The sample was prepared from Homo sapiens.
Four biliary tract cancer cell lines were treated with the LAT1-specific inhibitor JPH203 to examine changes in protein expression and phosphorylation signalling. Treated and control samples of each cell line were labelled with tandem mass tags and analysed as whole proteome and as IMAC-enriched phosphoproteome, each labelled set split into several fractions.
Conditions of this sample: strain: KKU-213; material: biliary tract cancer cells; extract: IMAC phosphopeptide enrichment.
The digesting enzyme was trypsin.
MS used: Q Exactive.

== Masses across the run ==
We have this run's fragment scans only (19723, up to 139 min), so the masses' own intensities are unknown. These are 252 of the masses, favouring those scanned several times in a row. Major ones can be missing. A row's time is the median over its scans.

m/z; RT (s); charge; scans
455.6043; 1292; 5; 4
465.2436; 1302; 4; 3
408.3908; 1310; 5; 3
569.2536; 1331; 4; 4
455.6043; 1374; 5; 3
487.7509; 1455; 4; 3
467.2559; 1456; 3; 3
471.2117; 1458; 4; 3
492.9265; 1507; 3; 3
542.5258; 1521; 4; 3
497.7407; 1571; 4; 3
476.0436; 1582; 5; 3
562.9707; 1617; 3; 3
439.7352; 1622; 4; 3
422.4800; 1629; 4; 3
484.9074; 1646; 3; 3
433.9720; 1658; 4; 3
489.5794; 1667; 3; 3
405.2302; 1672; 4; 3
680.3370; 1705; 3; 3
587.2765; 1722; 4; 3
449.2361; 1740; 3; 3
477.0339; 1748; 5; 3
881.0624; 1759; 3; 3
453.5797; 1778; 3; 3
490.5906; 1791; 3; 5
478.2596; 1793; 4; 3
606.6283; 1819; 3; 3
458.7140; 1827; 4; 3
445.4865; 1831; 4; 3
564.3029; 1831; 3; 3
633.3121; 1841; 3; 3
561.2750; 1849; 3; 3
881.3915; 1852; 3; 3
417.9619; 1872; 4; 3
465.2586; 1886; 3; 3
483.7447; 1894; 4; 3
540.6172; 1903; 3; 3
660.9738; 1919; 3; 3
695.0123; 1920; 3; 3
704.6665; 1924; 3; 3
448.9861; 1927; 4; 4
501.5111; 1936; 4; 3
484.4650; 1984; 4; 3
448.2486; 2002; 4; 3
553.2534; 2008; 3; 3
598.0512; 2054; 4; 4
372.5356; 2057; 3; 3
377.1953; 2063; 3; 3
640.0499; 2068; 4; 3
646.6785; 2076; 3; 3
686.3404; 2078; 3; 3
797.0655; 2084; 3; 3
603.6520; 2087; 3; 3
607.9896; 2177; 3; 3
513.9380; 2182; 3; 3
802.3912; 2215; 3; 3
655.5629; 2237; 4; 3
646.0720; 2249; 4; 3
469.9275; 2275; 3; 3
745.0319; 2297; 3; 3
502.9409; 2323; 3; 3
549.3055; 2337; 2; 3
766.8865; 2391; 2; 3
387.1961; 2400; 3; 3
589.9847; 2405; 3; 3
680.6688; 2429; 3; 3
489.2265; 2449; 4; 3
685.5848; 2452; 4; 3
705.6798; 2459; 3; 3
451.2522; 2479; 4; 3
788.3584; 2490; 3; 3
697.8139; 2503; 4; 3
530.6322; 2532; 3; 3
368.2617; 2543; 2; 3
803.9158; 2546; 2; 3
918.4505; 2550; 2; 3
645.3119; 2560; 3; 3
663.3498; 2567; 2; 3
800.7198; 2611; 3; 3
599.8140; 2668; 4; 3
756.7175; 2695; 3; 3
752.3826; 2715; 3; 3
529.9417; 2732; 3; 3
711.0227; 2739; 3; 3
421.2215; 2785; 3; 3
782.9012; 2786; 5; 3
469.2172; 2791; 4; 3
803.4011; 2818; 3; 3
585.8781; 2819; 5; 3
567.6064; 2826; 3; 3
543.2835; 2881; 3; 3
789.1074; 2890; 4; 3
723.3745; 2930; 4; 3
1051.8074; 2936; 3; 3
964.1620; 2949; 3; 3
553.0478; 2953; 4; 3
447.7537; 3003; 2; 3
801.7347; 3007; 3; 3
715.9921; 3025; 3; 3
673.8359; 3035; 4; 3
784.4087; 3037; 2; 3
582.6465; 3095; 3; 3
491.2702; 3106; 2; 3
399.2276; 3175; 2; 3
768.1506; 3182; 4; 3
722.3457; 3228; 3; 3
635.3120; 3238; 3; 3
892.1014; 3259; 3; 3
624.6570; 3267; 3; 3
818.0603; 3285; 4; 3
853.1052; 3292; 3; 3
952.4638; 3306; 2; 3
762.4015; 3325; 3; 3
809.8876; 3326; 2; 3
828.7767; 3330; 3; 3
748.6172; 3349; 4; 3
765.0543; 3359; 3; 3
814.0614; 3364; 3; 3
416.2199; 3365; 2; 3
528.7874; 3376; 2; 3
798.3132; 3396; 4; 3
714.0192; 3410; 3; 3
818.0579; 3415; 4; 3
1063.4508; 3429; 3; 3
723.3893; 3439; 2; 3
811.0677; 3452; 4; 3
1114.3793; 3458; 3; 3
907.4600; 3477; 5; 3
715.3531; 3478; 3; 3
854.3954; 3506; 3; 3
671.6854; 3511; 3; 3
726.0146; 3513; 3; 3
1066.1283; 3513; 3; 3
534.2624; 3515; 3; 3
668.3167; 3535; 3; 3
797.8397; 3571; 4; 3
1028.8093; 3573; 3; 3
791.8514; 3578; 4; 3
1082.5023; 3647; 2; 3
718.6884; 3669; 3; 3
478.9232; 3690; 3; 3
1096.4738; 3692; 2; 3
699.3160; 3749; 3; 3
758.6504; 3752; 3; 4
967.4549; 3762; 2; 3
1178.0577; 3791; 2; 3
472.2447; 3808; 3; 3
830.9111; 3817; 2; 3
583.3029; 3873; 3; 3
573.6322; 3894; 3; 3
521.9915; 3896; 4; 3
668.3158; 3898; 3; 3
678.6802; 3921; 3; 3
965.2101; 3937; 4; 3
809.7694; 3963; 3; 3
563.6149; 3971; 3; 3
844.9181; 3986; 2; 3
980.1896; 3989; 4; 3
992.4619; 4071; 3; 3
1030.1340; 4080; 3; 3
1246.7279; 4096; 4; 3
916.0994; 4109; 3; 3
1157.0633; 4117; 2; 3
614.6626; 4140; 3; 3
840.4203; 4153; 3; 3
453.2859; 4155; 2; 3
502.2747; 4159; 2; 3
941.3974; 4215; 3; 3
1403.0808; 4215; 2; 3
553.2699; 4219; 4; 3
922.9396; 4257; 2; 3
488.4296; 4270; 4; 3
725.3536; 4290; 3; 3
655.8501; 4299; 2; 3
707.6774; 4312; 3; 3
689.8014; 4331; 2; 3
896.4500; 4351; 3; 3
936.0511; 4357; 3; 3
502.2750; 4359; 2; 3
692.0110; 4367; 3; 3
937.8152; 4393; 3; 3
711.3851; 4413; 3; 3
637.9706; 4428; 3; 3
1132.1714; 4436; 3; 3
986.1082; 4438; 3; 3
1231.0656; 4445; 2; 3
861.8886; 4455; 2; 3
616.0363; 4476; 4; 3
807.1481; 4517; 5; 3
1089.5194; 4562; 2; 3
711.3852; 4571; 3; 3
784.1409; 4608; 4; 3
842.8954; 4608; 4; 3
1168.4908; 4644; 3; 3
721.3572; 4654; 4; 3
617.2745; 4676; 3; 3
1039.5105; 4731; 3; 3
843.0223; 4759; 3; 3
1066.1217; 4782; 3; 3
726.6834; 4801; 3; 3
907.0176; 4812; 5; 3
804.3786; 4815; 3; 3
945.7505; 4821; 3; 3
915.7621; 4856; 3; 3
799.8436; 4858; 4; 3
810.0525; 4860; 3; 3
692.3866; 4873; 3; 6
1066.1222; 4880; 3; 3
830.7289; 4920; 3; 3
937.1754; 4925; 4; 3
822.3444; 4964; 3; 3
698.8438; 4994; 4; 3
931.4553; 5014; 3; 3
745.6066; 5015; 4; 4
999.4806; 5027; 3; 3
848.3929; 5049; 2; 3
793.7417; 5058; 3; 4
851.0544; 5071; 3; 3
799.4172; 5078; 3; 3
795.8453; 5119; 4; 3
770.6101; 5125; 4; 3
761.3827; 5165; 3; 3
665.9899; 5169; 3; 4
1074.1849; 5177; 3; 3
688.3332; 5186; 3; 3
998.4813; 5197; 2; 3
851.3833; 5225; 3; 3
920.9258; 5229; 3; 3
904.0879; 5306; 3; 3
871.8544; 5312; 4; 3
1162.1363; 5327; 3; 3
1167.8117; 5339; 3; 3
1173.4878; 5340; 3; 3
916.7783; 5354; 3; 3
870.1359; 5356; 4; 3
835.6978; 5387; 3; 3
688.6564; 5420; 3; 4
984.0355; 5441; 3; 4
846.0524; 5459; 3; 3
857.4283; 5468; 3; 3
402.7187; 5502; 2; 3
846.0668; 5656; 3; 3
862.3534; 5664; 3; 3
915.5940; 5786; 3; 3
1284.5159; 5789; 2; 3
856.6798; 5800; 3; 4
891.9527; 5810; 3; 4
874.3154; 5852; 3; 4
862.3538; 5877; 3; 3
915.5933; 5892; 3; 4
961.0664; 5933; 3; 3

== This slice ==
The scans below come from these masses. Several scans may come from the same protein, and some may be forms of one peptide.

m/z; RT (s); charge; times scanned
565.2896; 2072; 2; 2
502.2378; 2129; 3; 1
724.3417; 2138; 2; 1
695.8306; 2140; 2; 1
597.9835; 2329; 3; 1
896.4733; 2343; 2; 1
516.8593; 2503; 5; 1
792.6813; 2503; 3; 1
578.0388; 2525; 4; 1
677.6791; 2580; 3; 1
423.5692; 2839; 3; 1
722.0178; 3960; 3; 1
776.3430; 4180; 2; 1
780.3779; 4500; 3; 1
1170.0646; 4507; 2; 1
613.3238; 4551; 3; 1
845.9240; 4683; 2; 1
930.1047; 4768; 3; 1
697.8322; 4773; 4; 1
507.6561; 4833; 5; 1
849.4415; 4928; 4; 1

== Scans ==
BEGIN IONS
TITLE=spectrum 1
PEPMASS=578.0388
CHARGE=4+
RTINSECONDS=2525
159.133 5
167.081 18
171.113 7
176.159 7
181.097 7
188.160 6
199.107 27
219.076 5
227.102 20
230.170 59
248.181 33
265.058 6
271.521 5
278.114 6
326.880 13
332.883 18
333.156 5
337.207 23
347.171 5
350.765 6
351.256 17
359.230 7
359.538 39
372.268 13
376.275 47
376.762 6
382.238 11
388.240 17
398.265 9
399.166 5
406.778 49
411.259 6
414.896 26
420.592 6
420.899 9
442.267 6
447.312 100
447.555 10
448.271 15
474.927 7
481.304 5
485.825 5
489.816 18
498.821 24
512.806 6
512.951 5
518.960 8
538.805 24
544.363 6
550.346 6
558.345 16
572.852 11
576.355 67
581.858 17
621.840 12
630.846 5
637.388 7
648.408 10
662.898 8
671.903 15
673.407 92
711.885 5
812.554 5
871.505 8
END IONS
Candidate peptides:
1. [TMT6plex]-K[TMT6plex]RS[Phospho]PS[Phospho]PS[Phospho]PTPEAK[TMT6plex] - low, 45%
2. [TMT6plex]-K[TMT6plex]RS[Phospho]PS[Phospho]PSPT[Phospho]PEAK[TMT6plex] - very low, 30%
3. [TMT6plex]-K[TMT6plex]RS[Phospho]PSPS[Phospho]PT[Phospho]PEAK[TMT6plex] - very low, 20%
Protein: SWI/SNF complex subunit SMARCC2 (SMARCC2, Q8TAQ2)
Annotated peaks (best match): 447.312 y2, 673.407 y4, 576.355 y3, 230.170 cleaved tag, 406.778 b3-H3PO4(2+), 376.275 y1, 199.107 internal PT, 538.805 b5-H3PO4(2+), 337.207 y4(2+), 227.102 internal PE, 558.345 y3-H2O, 372.268 b2(2+), 871.505 y6, 181.097 internal PT-H2O, 171.113 internal PT-CO, 265.058 internal S[Phospho]P, 812.554 b3-H3PO4

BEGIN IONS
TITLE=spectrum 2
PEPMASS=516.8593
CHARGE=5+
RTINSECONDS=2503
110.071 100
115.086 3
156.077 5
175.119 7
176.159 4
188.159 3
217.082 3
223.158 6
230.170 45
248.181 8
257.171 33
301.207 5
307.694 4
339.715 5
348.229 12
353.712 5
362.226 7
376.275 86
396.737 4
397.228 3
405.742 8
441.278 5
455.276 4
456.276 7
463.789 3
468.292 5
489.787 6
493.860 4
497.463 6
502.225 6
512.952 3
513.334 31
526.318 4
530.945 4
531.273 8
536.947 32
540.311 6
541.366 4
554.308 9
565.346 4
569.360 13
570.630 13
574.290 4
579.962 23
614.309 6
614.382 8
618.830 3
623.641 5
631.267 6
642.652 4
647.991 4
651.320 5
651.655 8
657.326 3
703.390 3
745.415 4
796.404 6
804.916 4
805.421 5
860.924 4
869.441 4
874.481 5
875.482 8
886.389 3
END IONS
Candidate peptides:
1. [TMT6plex]-RSLHSVS[Phospho]EERTDEMTHK[TMT6plex] - high, 90%
2. [TMT6plex]-RSLHS[Phospho]VSEERTDEMTHK[TMT6plex] - very low, 10%
Protein: Protein ELYS (AHCTF1, Q8WYP5)
Annotated peaks (best match): 110.071 imm. H, 376.275 y1, 230.170 cleaved tag, 257.171 y2(2+), 513.334 y2, 569.360 b3-NH3, 554.308 b8-H3PO4(2+), 614.382 y3, 405.742 b5(2+), 456.276 b2-NH3, 362.226 b4(2+), 502.225 internal ERTD, 489.787 b7-H3PO4(2+), 805.421 b12-H3PO4(2+) M+1, 353.712 b4-NH3(2+), 307.694 y3(2+), 745.415 y4, 804.916 b12-H3PO4(2+), 455.276 b6(2+), 869.441 b13-H3PO4(2+), 396.737 b5-H2O(2+), 397.228 b5-NH3(2+), 618.830 b9-H3PO4(2+), 217.082 internal TD

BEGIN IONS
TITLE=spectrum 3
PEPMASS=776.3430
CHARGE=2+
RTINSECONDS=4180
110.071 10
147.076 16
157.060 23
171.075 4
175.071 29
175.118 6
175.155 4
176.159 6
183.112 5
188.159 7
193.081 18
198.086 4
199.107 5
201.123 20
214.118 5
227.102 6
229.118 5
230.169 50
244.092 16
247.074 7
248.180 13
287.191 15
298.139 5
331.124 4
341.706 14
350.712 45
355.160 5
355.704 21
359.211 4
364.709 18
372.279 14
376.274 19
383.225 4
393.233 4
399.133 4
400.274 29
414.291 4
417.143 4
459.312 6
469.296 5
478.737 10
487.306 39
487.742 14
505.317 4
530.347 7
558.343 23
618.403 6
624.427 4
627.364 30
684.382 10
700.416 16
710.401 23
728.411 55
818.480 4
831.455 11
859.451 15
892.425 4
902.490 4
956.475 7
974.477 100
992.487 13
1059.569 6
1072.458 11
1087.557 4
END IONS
Candidate peptides:
1. [TMT6plex]-GLSAS[Phospho]TMDLSSSS - moderate, 80%
2. [TMT6plex]-GLSAST[Phospho]MDLSSSS - very low, 20%
Protein: Kinesin light chain 4 (KLC4, Q9NSK0)
Annotated peaks (best match): 974.477 b8-H3PO4, 728.411 b6-H3PO4, 230.169 cleaved tag, 487.306 b3, 627.364 b5-H3PO4, 400.274 b2, 175.071 y2-H2O, 558.343 b4, 201.123 internal LS, 193.081 y2, 859.451 b7-H3PO4, 287.191 b1, 372.279 a2, 1072.458 b8, 530.347 a4, 247.074 internal MD, 459.312 a3, 469.296 b3-H2O, 229.118 internal DL, 183.112 internal LS-H2O, 1087.557 b9-H3PO4

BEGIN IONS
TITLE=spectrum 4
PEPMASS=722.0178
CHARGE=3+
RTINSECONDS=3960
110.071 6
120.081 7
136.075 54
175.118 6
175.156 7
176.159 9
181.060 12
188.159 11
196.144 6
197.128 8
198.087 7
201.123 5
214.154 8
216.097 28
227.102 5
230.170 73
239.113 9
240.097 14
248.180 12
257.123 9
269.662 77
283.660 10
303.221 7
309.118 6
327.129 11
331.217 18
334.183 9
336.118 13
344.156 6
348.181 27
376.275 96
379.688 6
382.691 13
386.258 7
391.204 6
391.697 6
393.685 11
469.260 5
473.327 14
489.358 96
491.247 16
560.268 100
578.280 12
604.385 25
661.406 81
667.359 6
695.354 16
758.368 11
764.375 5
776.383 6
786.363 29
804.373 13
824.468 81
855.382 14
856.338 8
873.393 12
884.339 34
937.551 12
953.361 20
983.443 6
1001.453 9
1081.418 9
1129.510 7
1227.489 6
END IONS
Candidate peptides:
1. [TMT6plex]-TC[Carbamidomethyl]S[Phospho]PESQQIYGDIK[TMT6plex] - very high, 99%
Protein: FLYWCH-type zinc finger-containing protein 1 (FLYWCH1, Q4VC44)
Annotated peaks: 560.268 b3-H3PO4, 376.275 y1, 489.358 y2, 661.406 y4, 824.468 y5, 230.170 cleaved tag, 136.075 imm. Y, 884.339 b5, 786.363 b5-H3PO4, 216.097 internal SQ, 604.385 y3, 953.361 b6-H2O, 331.217 b1, 491.247 b2, 336.118 internal YGD, 873.393 b6-H3PO4, 937.551 y6, 1001.453 b7-H3PO4, 257.123 internal QQ, 1081.418 b7-H2O, 1129.510 b8-H3PO4, 198.087 internal SQ-H2O, 303.221 a1, 344.156 internal SQQ, 1227.489 b8, 227.102 internal PE

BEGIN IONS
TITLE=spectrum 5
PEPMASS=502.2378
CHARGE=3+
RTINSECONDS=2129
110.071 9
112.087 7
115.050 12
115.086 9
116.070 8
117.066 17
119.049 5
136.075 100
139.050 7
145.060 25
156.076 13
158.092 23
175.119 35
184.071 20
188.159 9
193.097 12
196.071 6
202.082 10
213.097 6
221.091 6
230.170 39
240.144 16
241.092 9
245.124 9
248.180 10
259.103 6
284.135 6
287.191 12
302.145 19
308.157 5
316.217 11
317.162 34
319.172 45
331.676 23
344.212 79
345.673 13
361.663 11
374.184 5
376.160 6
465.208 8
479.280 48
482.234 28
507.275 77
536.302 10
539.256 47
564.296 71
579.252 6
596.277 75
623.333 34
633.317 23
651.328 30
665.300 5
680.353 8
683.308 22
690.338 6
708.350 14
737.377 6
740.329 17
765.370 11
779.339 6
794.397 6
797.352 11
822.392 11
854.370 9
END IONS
Candidate peptides:
1. [TMT6plex]-GGYGSGGGSGGYGSR - very high, 99%
Protein: Heterogeneous nuclear ribonucleoprotein A3 (HNRNPA3, P51991)
Annotated peaks: 136.075 imm. Y, 344.212 b2, 507.275 b3, 596.277 y6, 564.296 b4, 479.280 a3, 539.256 y5, 319.172 y3, 230.170 cleaved tag, 175.119 y1, 623.333 a5, 651.328 b5, 482.234 y4, 145.060 internal GS, 633.317 b5-H2O, 158.092 y1-NH3, 683.308 y7, 184.071 internal GSG-H2O, 302.145 y3-NH3, 740.329 y8, 117.066 internal GS-CO, 708.350 b6, 115.050 internal GG, 193.097 internal GY-CO, 287.191 b1, 797.352 y9, 316.217 a2, 765.370 b7, 361.663 y8-H2O(2+), 822.392 b8, 536.302 a4, 202.082 internal GSG, 245.124 y2-NH3, 854.370 y10, 680.353 a6, 465.208 y4-NH3, 112.087 imm. R-NH3, 690.338 b6-H2O, 779.339 y9-H2O, 221.091 internal GY, 259.103 internal GSGG, 737.377 a7, 794.397 a8, 579.252 y6-NH3, 665.300 y7-H2O

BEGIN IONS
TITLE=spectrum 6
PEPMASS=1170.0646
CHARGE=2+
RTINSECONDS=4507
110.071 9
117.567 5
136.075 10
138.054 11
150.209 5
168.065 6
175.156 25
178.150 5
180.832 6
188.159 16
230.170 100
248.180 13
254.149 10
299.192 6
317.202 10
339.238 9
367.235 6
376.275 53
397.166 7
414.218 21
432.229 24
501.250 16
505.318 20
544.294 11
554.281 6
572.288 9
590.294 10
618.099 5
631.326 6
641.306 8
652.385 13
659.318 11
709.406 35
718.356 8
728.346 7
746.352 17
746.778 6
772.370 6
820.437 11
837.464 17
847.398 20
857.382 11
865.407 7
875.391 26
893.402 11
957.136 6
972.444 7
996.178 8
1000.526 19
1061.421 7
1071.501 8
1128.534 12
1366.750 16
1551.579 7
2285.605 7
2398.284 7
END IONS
Candidate peptides:
1. [TMT6plex]-SDSAS[Phospho]SEPVGIYQGFEK[TMT6plex] - low, 40%
2. [TMT6plex]-SDSASS[Phospho]EPVGIYQGFEK[TMT6plex] - very low, 30%
3. [TMT6plex]-SDS[Phospho]ASSEPVGIYQGFEK[TMT6plex] - very low, 25%
Protein: Protein kinase C delta type (PRKCD, Q05655)
Annotated peaks (best match): 230.170 cleaved tag, 376.275 y1, 709.406 y4, 875.391 b7-H3PO4, 432.229 b2, 414.218 b2-H2O, 505.318 y2, 1000.526 y6, 837.464 y5, 746.352 b6-H3PO4, 501.250 b3-H2O, 1366.750 y10, 652.385 y3, 1128.534 b10-H3PO4, 659.318 b5-H3PO4, 820.437 y5-NH3, 136.075 imm. Y, 254.149 internal PVG, 317.202 b1, 590.294 b4, 572.288 b4-H2O, 972.444 b8-H3PO4, 367.235 internal PVGI

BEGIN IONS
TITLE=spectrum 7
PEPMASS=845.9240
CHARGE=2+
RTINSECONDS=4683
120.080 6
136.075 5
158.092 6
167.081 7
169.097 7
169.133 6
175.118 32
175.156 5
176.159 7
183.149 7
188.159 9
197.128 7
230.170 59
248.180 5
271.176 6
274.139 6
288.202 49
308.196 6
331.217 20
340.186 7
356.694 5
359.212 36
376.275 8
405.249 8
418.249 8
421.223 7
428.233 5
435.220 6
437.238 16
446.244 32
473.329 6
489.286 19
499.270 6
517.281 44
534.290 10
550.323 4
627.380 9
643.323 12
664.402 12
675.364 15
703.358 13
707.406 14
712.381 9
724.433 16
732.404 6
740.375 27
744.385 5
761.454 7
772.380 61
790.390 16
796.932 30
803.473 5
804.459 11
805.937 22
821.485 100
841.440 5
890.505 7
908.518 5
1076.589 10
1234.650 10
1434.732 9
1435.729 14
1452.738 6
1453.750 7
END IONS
Candidate peptides:
1. [TMT6plex]-ESAWS[Phospho]PPPIEIR - very high, 99%
Protein: Protein ELYS (AHCTF1, Q8WYP5)
Annotated peaks: 821.485 y7, 772.380 b5-H3PO4, 230.170 cleaved tag, 288.202 y2, 517.281 b3, 359.212 b1, 446.244 b2, 175.118 y1, 796.932 precursor-H3PO4(2+), 331.217 a1, 489.286 a3, 437.238 internal PPIE, 724.433 y6, 675.364 a4, 707.406 y6-NH3, 703.358 b4, 804.459 y7-NH3, 1076.589 y9-H3PO4, 1234.650 y11-H3PO4, 534.290 internal PPPIE, 627.380 y5, 418.249 a2, 405.249 internal PPPI, 340.186 internal PIE, 890.505 y8-H3PO4, 499.270 b3-H2O, 158.092 y1-NH3, 308.196 internal PPI, 271.176 y2-NH3, 803.473 y7-H2O, 428.233 b2-H2O, 550.323 internal PPIEI

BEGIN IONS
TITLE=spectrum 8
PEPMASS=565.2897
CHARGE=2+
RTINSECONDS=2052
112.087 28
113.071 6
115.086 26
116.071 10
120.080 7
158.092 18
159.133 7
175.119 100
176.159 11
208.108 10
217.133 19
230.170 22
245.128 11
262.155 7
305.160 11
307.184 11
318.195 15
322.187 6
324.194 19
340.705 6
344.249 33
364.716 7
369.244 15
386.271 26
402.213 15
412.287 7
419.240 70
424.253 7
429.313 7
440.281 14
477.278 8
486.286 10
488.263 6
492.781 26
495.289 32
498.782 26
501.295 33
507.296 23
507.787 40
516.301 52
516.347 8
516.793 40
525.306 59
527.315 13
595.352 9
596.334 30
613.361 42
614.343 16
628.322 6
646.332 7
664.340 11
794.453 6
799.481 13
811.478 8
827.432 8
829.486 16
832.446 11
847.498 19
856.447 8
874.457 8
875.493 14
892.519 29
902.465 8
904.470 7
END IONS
Candidate peptides:
1. [TMT6plex]-RASS[Phospho]PFR - very high, 98%
Protein: Nucleolar and coiled-body phosphoprotein 1 (NOLC1, Q14978)
Annotated peaks: 175.119 y1, 419.240 y3, 516.301 precursor-H3PO4(2+), 613.361 b4-H3PO4, 112.087 imm. R-NH3, 386.271 b1, 230.170 cleaved tag, 158.092 y1-NH3, 402.213 y3-NH3, 440.281 b2-NH3, 527.315 b3-NH3, 305.160 y2-NH3, 307.184 b4-H3PO4(2+), 516.347 a3, 646.332 y6-H3PO4, 120.080 imm. F, 429.313 a2, 488.263 y4-H3PO4, 322.187 y2

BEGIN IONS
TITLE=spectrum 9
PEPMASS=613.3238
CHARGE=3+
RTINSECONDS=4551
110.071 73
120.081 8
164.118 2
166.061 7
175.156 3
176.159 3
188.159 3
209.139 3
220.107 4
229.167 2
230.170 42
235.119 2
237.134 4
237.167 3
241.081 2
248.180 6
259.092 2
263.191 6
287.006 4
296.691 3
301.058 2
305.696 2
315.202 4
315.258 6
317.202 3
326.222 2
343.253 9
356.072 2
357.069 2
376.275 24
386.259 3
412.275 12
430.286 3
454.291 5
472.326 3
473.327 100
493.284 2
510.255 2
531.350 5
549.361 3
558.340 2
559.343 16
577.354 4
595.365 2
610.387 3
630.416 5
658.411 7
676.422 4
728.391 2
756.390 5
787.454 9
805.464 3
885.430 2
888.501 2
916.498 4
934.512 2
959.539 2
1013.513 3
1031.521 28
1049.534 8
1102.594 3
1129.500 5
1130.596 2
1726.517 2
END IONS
Candidate peptides:
1. [TMT6plex]-IS[Phospho]FVEEDVHPK[TMT6plex] - very high, 99%
Protein: Protein ELYS (AHCTF1, Q8WYP5)
Annotated peaks: 473.327 y2, 110.071 imm. H, 230.170 cleaved tag, 1031.521 b7-H3PO4, 376.275 y1, 559.343 b3-H3PO4, 412.275 b2-H3PO4, 343.253 b1, 787.454 b5-H3PO4, 120.081 imm. F, 658.411 b4-H3PO4, 315.258 a1, 1129.500 b7, 756.390 b4, 237.134 internal VH, 916.498 b6-H3PO4, 209.139 internal VH-CO, 610.387 y3, 237.167 y2(2+), 885.430 b5, 241.081 internal EE-H2O, 1130.596 b8-H3PO4, 510.255 b2, 728.391 a4, 305.696 y3(2+), 259.092 internal EE, 235.119 internal HP

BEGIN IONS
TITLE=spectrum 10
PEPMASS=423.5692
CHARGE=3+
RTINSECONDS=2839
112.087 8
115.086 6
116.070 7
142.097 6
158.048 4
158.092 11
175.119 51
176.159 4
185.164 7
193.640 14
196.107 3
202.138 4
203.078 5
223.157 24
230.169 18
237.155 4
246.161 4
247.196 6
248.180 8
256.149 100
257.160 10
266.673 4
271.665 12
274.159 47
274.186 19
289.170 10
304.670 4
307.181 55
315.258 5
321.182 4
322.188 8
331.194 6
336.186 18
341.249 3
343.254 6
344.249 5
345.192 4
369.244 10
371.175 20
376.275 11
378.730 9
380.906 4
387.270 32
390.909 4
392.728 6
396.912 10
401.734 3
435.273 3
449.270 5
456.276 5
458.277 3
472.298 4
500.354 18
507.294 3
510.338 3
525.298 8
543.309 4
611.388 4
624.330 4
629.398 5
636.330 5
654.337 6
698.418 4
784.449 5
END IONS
Candidate peptides:
1. [TMT6plex]-RSS[Phospho]ELLVR - very high, 98%
Protein: Kinesin light chain 4 (KLC4, Q9NSK0)
Annotated peaks: 175.119 y1, 387.270 y3, 274.186 y2, 336.186 b4-H3PO4(2+), 500.354 y4, 230.169 cleaved tag, 193.640 b1(2+), 271.665 b3-H3PO4(2+), 158.092 y1-NH3, 257.160 y2-NH3, 112.087 imm. R-NH3, 392.728 b5-H3PO4(2+), 456.276 b2-NH3, 629.398 y5, 784.449 b5-H3PO4, 449.270 b6-H3PO4(2+), 611.388 y5-H2O, 237.155 b2(2+), 698.418 y6-H3PO4, 390.909 precursor-H3PO4(3+)

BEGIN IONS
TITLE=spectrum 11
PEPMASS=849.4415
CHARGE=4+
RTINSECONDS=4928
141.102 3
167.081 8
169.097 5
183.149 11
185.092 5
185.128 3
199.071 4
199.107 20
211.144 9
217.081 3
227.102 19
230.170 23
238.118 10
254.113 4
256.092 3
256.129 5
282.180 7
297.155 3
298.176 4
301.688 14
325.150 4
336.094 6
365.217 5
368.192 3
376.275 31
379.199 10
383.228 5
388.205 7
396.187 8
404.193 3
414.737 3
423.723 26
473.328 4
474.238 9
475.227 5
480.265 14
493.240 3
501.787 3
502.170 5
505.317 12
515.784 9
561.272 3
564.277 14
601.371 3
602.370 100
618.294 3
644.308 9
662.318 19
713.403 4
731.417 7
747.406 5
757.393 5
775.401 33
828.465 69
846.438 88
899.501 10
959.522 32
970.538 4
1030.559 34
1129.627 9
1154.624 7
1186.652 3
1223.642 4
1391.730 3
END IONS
Candidate peptides:
1. [TMT6plex]-EREAMILS[Phospho]SYAGILM[Oxidation]NSIPIEEVFK[TMT6plex] - very low, 10%
2. [TMT6plex]-EREAMILSSY[Phospho]AGILM[Oxidation]NSIPIEEVFK[TMT6plex] - very low, 10%
3. [TMT6plex]-EREAMILSS[Phospho]YAGILM[Oxidation]NSIPIEEVFK[TMT6plex] - very low, 10%
4. [TMT6plex]-EREAMILSSYAGILM[Oxidation]NS[Phospho]IPIEEVFK[TMT6plex] - very low, 5%
5. anything else - moderate, 65%
Protein: Uncharacterized protein C2orf80 (C2orf80, Q0P641), if the peptide is right
Annotated peaks (best match): 602.370 y8(2+), 846.438 b5, 959.522 b6, 376.275 y1, 423.723 b5(2+), 230.170 cleaved tag, 480.265 b6(2+), 298.176 internal SIP, 1391.730 b10-H3PO4

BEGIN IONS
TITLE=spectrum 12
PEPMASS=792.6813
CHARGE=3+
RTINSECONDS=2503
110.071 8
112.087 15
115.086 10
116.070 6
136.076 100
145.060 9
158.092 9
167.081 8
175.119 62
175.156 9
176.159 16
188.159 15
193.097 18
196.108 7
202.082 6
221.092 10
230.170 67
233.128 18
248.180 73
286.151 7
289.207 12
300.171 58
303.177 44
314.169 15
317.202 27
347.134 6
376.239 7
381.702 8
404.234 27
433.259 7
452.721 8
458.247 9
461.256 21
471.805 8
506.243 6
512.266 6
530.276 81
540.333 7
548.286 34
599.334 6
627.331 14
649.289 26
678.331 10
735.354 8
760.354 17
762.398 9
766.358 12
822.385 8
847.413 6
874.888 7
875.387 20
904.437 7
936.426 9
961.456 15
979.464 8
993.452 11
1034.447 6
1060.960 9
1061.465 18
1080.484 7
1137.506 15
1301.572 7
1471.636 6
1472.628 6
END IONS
Candidate peptides:
1. [TMT6plex]-SSGS[Phospho]PYGGGYGSGGGSGGYGSRR - high, 90%
Protein: Heterogeneous nuclear ribonucleoprotein A3 (HNRNPA3, P51991)
Annotated peaks: 136.076 imm. Y, 530.276 b4-H3PO4, 230.170 cleaved tag, 175.119 y1, 317.202 b1, 404.234 b2, 461.256 b3, 193.097 internal YG-CO, 112.087 imm. R-NH3, 1137.506 y13-NH3, 961.456 b9-H3PO4, 627.331 b5-H3PO4, 289.207 a1, 993.452 y11-NH3, 221.092 internal YG, 678.331 y6-NH3, 458.247 y4-NH3, 158.092 y1-NH3, 936.426 y10-NH3, 145.060 internal SG, 735.354 y7-NH3, 822.385 y8-NH3, 433.259 a3, 376.239 a2, 904.437 b8-H3PO4, 1080.484 y12-NH3, 874.888 y19(2+), 847.413 b7-H3PO4, 202.082 internal GSG, 1472.628 y17-NH3 M+1, 1471.636 y17-NH3

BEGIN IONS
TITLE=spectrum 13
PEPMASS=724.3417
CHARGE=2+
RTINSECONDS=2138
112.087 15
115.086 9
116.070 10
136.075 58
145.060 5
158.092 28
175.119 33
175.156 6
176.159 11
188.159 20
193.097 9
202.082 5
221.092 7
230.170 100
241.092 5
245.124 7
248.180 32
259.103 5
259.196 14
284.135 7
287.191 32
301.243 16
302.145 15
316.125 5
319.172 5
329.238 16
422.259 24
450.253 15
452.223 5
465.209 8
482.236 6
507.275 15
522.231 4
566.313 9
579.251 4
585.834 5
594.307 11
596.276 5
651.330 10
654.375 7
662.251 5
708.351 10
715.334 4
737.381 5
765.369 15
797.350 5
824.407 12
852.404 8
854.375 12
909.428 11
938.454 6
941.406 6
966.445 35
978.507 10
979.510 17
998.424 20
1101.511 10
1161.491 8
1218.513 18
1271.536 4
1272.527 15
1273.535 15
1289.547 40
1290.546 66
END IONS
Against scan 5, the neutral mass is about 57.02 Da lighter. The peaks in common include that scan's b1, y1, y3, y4, y6, y9 and y10. Moved by the same mass: scan 5's b3 to 450.253 (b2 here), b4 to 507.275 (b3 here), b5 to 594.307 (b4 here), b6 to 651.330 (b5 here), b7 to 708.351 (b6 here).
Candidate peptides:
1. [TMT6plex]-GYGSGGGSGGYGSR - very high, 99%
Protein: Heterogeneous nuclear ribonucleoprotein A3 (HNRNPA3, P51991)
Annotated peaks: 230.170 cleaved tag, 136.075 imm. Y, 966.445 b10, 175.119 y1, 287.191 b1, 158.092 y1-NH3, 422.259 a2, 998.424 y12, 302.145 y3-NH3, 112.087 imm. R-NH3, 507.275 b3, 450.253 b2, 765.369 b7, 259.196 a1, 854.375 y10, 824.407 a8, 909.428 b9, 594.307 b4, 651.330 b5, 708.351 b6, 193.097 internal YG-CO, 566.313 a4, 465.209 y4-NH3, 1161.491 y13, 852.404 b8, 221.092 internal YG, 245.124 y2-NH3, 938.454 a10, 482.236 y4, 941.406 y11, 319.172 y3, 797.350 y9, 145.060 internal GS, 596.276 y6, 259.103 internal GSGG, 737.381 a7, 202.082 internal GSG, 522.231 y5-NH3, 715.334 precursor-H2O(2+), 579.251 y6-NH3

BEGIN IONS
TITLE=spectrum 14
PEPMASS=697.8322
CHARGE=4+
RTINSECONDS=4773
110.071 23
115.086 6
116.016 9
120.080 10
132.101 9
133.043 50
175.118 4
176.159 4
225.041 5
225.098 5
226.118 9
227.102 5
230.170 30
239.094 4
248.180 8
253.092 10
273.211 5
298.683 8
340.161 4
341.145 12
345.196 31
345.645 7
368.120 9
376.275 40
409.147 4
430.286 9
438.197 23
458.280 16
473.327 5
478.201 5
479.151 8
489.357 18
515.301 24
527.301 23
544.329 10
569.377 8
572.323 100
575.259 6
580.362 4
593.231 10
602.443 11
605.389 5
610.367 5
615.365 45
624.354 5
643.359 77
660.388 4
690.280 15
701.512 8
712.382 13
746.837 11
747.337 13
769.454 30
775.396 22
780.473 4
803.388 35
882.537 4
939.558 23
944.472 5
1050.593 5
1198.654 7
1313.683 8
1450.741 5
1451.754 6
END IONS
Candidate peptides:
1. [TMT6plex]-DLGGAC[Carbamidomethyl]PPQDHDMQGLAERIS[Phospho]VL - very high, 99%
Protein: Serine/threonine-protein kinase D2 (PRKD2, Q9BZL6)
Annotated peaks: 572.323 b4, 643.359 b5, 133.043 imm. C(cam), 615.365 a5, 803.388 b6, 345.196 b1, 230.170 cleaved tag, 769.454 y7-H3PO4, 515.301 b3, 939.558 y9-H3PO4, 110.071 imm. H, 438.197 internal PPQD, 775.396 a6, 458.280 b2, 690.280 internal PPQDHD, 747.337 b12(2+) M+1, 341.145 internal PQD, 746.837 b12(2+), 593.231 internal PQDHD, 544.329 a4, 253.092 internal DH, 368.120 internal DHD, 430.286 a2, 226.118 internal PQ, 132.101 y1, 569.377 y5-H3PO4, 1313.683 y12-H3PO4, 1198.654 y11-H3PO4, 1451.754 y13-H3PO4 M+1, 575.259 internal PPQDH, 1450.741 y13-H3PO4, 225.098 internal DH-CO, 944.472 y17-H3PO4(2+), 478.201 internal PQDH, 882.537 y8-H3PO4

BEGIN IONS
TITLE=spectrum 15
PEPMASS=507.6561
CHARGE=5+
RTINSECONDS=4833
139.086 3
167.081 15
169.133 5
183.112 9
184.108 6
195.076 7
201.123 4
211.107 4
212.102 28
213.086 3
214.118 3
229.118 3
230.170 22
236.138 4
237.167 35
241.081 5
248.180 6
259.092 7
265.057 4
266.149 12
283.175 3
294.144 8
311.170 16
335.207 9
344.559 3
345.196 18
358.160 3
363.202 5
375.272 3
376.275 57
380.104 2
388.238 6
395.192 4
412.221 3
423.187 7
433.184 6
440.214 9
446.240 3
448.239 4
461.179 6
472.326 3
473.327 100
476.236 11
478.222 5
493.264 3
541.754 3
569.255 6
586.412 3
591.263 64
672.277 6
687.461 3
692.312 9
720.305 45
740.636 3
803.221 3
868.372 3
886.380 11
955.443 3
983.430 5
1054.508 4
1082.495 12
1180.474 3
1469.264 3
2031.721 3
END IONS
Candidate peptides:
1. [TMT6plex]-DMDEPS[Phospho]PVPNVEEVTLPK[TMT6plex] - very high, 99%
Protein: SWI/SNF complex subunit SMARCC2 (SMARCC2, Q8TAQ2)
Annotated peaks: 473.327 y2, 591.263 b3, 376.275 y1, 720.305 b4, 237.167 y2(2+), 212.102 internal PN, 230.170 cleaved tag, 345.196 b1, 311.170 internal VPN, 1082.495 b8-H3PO4, 476.236 b2, 886.380 b6-H3PO4, 692.312 a4, 440.214 internal PNVE, 183.112 internal VT-H2O, 259.092 internal EE, 569.255 internal PNVEE, 672.277 internal PS[Phospho]PVPN, 184.108 internal PN-CO, 461.179 internal PS[Phospho]PV, 241.081 internal EE-H2O, 983.430 b7-H3PO4, 211.107 internal VE-H2O, 201.123 internal VT, 448.239 a2, 265.057 internal PS[Phospho], 229.118 internal VE, 1180.474 b8, 586.412 y3, 358.160 internal VEE, 687.461 y4, 214.118 internal NV

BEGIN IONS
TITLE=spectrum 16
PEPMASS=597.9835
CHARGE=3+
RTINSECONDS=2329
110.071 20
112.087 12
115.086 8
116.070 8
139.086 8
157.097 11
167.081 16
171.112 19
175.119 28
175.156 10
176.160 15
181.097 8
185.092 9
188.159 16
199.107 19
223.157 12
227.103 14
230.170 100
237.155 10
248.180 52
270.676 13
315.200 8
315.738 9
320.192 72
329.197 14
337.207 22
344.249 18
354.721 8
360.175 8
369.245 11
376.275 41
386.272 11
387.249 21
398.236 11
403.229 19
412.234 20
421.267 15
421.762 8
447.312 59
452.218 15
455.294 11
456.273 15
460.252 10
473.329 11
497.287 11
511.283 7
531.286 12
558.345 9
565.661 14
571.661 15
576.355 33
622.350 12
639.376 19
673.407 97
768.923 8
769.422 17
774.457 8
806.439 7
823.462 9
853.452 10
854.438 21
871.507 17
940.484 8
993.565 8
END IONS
Candidate peptides:
1. [TMT6plex]-RSPS[Phospho]PSPTPEAK[TMT6plex] - high, 85%
2. [TMT6plex]-RSPSPS[Phospho]PTPEAK[TMT6plex] - very low, 10%
Protein: SWI/SNF complex subunit SMARCC2 (SMARCC2, Q8TAQ2)
Annotated peaks (best match): 230.170 cleaved tag, 673.407 y4, 320.192 b4-H3PO4(2+), 447.312 y2, 376.275 y1, 576.355 y3, 337.207 y4(2+), 412.234 b6-H3PO4(2+), 171.112 internal PT-CO, 199.107 internal PT, 639.376 b4-H3PO4, 871.507 y6, 167.081 internal SP-H2O, 456.273 b2-NH3, 452.218 b6-H2O(2+), 227.103 internal PE, 112.087 imm. R-NH3, 386.272 b1, 455.294 b2-H2O, 157.097 internal SP-CO, 237.155 b2(2+), 558.345 y3-H2O, 823.462 b6-H3PO4, 185.092 internal SP, 774.457 y5, 360.175 b4-H2O(2+), 181.097 internal PT-H2O, 511.283 b8-H3PO4(2+)

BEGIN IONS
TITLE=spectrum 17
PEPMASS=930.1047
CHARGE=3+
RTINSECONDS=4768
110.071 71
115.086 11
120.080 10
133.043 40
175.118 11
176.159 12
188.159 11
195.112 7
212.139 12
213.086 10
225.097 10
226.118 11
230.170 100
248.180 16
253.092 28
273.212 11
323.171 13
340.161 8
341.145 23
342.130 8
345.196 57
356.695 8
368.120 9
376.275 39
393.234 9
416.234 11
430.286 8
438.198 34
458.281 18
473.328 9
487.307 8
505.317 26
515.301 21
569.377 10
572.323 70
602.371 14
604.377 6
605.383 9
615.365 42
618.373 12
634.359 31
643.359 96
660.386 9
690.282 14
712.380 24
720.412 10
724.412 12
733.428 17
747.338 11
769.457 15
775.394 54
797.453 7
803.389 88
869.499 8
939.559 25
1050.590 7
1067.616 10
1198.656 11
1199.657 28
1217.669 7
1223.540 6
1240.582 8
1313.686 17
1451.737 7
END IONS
Same neutral mass as scan 14, at another charge and at about the same time. Recurring here: scan 14's b1, b2, b3, b4, b5 and b6.
Candidate peptides:
1. [TMT6plex]-DLGGAC[Carbamidomethyl]PPQDHDMQGLAERIS[Phospho]VL - very high, 99%
Protein: Serine/threonine-protein kinase D2 (PRKD2, Q9BZL6)
Annotated peaks: 230.170 cleaved tag, 643.359 b5, 803.389 b6, 110.071 imm. H, 572.323 b4, 345.196 b1, 775.394 a6, 615.365 a5, 133.043 imm. C(cam), 438.198 internal PPQD, 939.559 y9-H3PO4, 341.145 internal PQD, 515.301 b3, 458.281 b2, 1313.686 y12-H3PO4, 769.457 y7-H3PO4, 690.282 internal PPQDHD, 323.171 internal PPQ, 1198.656 y11-H3PO4, 1067.616 y10-H3PO4, 569.377 y5-H3PO4, 368.120 internal DHD, 487.307 a3, 430.286 a2, 1240.582 b10

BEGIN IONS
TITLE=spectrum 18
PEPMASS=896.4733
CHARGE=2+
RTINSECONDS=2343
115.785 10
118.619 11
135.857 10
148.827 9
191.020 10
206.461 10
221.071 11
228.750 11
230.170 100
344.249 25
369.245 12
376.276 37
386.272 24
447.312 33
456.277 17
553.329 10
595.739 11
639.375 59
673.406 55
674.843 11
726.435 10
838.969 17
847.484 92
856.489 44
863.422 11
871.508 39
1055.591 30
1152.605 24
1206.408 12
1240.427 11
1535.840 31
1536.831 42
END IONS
The same neutral mass as scan 16, at another charge and at about the same time. The peaks in common include scan 16's b1, y1, y2, y4 and y6.
Candidate peptides:
1. [TMT6plex]-RSPS[Phospho]PSPTPEAK[TMT6plex] - high, 95%
Protein: SWI/SNF complex subunit SMARCC2 (SMARCC2, Q8TAQ2)
Annotated peaks: 230.170 cleaved tag, 847.484 precursor-H3PO4(2+), 639.375 b4-H3PO4, 673.406 y4, 871.508 y6, 376.276 y1, 447.312 y2, 1055.591 y8, 386.272 b1, 456.277 b2-NH3, 553.329 b3-NH3

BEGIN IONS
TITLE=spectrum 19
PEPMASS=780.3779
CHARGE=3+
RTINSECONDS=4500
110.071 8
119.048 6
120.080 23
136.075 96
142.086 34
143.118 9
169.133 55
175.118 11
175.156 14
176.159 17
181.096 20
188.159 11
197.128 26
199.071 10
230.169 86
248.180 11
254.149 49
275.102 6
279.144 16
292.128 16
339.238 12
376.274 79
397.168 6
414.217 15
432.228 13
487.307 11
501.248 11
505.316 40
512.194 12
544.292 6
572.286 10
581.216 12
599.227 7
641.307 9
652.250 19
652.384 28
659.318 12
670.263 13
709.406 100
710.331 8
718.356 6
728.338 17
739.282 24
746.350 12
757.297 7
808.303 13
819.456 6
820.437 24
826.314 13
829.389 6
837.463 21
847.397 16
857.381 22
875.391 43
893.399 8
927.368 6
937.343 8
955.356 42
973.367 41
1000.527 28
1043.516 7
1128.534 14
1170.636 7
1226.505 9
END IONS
Candidate peptides:
1. [TMT6plex]-S[Phospho]DSASSEPVGIYQGFEK[TMT6plex] - very high, 98%
Protein: Protein kinase C delta type (PRKCD, Q05655)
Annotated peaks: 709.406 y4, 136.075 imm. Y, 230.169 cleaved tag, 376.274 y1, 169.133 internal PV-CO, 254.149 internal PVG, 875.391 b7-H3PO4, 955.356 b7-H2O, 973.367 b7, 505.316 y2, 652.384 y3, 1000.527 y6, 197.128 internal PV, 820.437 y5-NH3, 739.282 b5-H2O, 120.080 imm. F, 837.463 y5, 652.250 b4-H2O, 292.128 internal YQ, 414.217 b2-H3PO4, 1128.534 b10-H3PO4, 670.263 b4, 826.314 b6-H2O, 512.194 b2, 659.318 b5-H3PO4, 746.350 b6-H3PO4, 581.216 b3-H2O, 501.248 b3-H3PO4, 487.307 y2-H2O, 572.286 b4-H3PO4, 1226.505 b10, 599.227 b3, 1170.636 y8, 757.297 b5, 397.168 b1, 819.456 y5-H2O

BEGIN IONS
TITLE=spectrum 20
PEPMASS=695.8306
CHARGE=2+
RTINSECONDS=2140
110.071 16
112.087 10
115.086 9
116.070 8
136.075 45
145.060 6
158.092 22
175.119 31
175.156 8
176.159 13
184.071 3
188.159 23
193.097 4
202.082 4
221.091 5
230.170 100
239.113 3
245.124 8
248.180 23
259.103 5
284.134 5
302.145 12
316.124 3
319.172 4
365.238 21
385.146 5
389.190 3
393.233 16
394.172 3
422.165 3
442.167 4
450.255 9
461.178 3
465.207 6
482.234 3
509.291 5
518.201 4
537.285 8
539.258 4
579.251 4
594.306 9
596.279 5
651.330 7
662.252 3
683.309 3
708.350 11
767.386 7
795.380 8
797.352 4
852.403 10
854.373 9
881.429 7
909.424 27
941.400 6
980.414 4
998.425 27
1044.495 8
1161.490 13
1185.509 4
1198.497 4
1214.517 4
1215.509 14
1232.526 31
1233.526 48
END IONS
Relative to scan 13, the neutral mass is about 57.02 Da lighter. The peaks in common include that scan's y1, y3, y4, y6, y9, y10, y11 and y12. Shifted by that mass: that scan's b2 to 393.233 (b1 here), b3 to 450.255 (b2 here), b4 to 537.285 (b3 here), b5 to 594.306 (b4 here), b6 to 651.330 (b5 here).
Candidate peptides:
1. [TMT6plex]-YGSGGGSGGYGSR - very high, 99%
Protein: Heterogeneous nuclear ribonucleoprotein A3 (HNRNPA3, P51991)
Annotated peaks: 230.170 cleaved tag, 136.075 imm. Y, 175.119 y1, 909.424 b9, 998.425 y12, 158.092 y1-NH3, 365.238 a1, 393.233 b1, 302.145 y3-NH3, 708.350 b6, 852.403 b8, 112.087 imm. R-NH3, 450.255 b2, 594.306 b4, 854.373 y10, 245.124 y2-NH3, 795.380 b7, 537.285 b3, 881.429 a9, 651.330 b5, 767.386 a7, 465.207 y4-NH3, 941.400 y11, 145.060 internal GS, 221.091 internal GY, 509.291 a3, 596.279 y6, 259.103 internal GSGG, 193.097 internal GY-CO, 319.172 y3, 980.414 y12-H2O, 797.352 y9, 202.082 internal GSG, 579.251 y6-NH3, 539.258 y5, 683.309 y7, 184.071 internal GSG-H2O, 482.234 y4

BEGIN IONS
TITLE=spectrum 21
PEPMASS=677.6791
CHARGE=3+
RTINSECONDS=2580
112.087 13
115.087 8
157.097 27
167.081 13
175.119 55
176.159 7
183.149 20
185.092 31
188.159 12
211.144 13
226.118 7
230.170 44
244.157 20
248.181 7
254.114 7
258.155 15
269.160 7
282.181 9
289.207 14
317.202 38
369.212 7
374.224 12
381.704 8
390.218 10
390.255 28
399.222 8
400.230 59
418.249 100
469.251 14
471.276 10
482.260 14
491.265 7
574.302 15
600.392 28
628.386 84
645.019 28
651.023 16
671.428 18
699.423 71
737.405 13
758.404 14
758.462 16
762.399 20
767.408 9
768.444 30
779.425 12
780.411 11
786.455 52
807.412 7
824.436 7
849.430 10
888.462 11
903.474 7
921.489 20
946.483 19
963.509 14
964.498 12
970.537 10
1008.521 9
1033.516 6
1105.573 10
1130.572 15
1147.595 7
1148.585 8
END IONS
Candidate peptides:
1. [TMT6plex]-STPLASPSPSPGRS[Phospho]PQR - low, 55%
2. [TMT6plex]-STPLASPSPS[Phospho]PGRSPQR - very low, 25%
3. [TMT6plex]-STPLASPS[Phospho]PSPGRSPQR - very low, 15%
Protein: Protein ELYS (AHCTF1, Q8WYP5)
Annotated peaks (best match): 418.249 b2, 628.386 b4, 699.423 b5, 400.230 y3, 175.119 y1, 786.455 b6, 230.170 cleaved tag, 317.202 b1, 185.092 internal SP, 768.444 b6-H2O, 645.019 precursor-H3PO4(3+), 600.392 a4, 390.255 a2, 157.097 internal SP-CO, 183.149 internal PL-CO, 671.428 a5, 758.462 a6, 574.302 y11-H3PO4(2+), 758.404 y15-H3PO4(2+), 469.251 y4-H3PO4, 963.509 y9-H3PO4, 289.207 a1, 482.260 y9-H3PO4(2+), 211.144 internal PL, 112.087 imm. R-NH3, 167.081 internal SP-H2O, 779.425 y7-H3PO4, 970.537 b8, 390.218 y7-H3PO4(2+), 282.181 internal PLA, 767.408 b14-H3PO4(2+), 1147.595 y11-H3PO4, 369.212 internal PLAS, 226.118 internal PQ

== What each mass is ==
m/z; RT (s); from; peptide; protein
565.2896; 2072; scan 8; [TMT6plex]-RASS[Phospho]PFR; NOLC1
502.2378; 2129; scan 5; [TMT6plex]-GGYGSGGGSGGYGSR; HNRNPA3
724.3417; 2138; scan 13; [TMT6plex]-GYGSGGGSGGYGSR; HNRNPA3
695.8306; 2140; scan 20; [TMT6plex]-YGSGGGSGGYGSR; HNRNPA3
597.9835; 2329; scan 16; [TMT6plex]-RSPS[Phospho]PSPTPEAK[TMT6plex] (site uncertain); SMARCC2
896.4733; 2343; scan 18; [TMT6plex]-RSPS[Phospho]PSPTPEAK[TMT6plex]; SMARCC2
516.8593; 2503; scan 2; [TMT6plex]-RSLHSVS[Phospho]EERTDEMTHK[TMT6plex] (site uncertain); AHCTF1
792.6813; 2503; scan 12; [TMT6plex]-SSGS[Phospho]PYGGGYGSGGGSGGYGSRR; HNRNPA3
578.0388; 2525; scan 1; [TMT6plex]-K[TMT6plex]RS[Phospho]PS[Phospho]PS[Phospho]PTPEAK[TMT6plex] (site uncertain); SMARCC2
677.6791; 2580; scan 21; [TMT6plex]-STPLASPSPSPGRS[Phospho]PQR (site uncertain); AHCTF1
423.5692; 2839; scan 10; [TMT6plex]-RSS[Phospho]ELLVR; KLC4
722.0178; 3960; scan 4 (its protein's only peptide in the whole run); [TMT6plex]-TC[Carbamidomethyl]S[Phospho]PESQQIYGDIK[TMT6plex]; FLYWCH1 (rests on one peptide)
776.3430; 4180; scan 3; [TMT6plex]-GLSAS[Phospho]TMDLSSSS (site uncertain); KLC4
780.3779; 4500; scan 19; [TMT6plex]-S[Phospho]DSASSEPVGIYQGFEK[TMT6plex]; PRKCD
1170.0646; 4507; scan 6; [TMT6plex]-SDSAS[Phospho]SEPVGIYQGFEK[TMT6plex] (site uncertain); PRKCD
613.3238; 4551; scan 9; [TMT6plex]-IS[Phospho]FVEEDVHPK[TMT6plex]; AHCTF1
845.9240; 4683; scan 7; [TMT6plex]-ESAWS[Phospho]PPPIEIR; AHCTF1
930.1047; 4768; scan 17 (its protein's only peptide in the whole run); [TMT6plex]-DLGGAC[Carbamidomethyl]PPQDHDMQGLAERIS[Phospho]VL; PRKD2 (rests on one peptide)
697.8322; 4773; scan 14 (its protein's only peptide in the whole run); [TMT6plex]-DLGGAC[Carbamidomethyl]PPQDHDMQGLAERIS[Phospho]VL; PRKD2 (rests on one peptide)
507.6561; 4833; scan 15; [TMT6plex]-DMDEPS[Phospho]PVPNVEEVTLPK[TMT6plex]; SMARCC2
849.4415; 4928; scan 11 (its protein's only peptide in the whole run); [TMT6plex]-EREAMILS[Phospho]SYAGILM[Oxidation]NSIPIEEVFK[TMT6plex] (only a guess); C2orf80, if the peptide is right (rests on one peptide)

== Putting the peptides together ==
- Scans 1, 15, 16 and 18: 3 peptides of SWI/SNF complex subunit SMARCC2 (SMARCC2, Q8TAQ2). These scans cover residues 300-312 and 342-359 of its 1214 residues.
- Scans 2, 7, 9 and 21: 4 peptides of Protein ELYS (AHCTF1, Q8WYP5). These scans cover residues 1209-1225, 1231-1241, 2059-2075 and 2208-2219 of its 2266 residues.
- Scans 3 and 10: 2 peptides of Kinesin light chain 4 (KLC4, Q9NSK0). These scans cover residues 564-571 and 607-619 of its 619 residues.
- Scans 5, 12, 13 and 20: 4 peptides of Heterogeneous nuclear ribonucleoprotein A3 (HNRNPA3, P51991). These scans cover residues 355-377 of its 378 residues.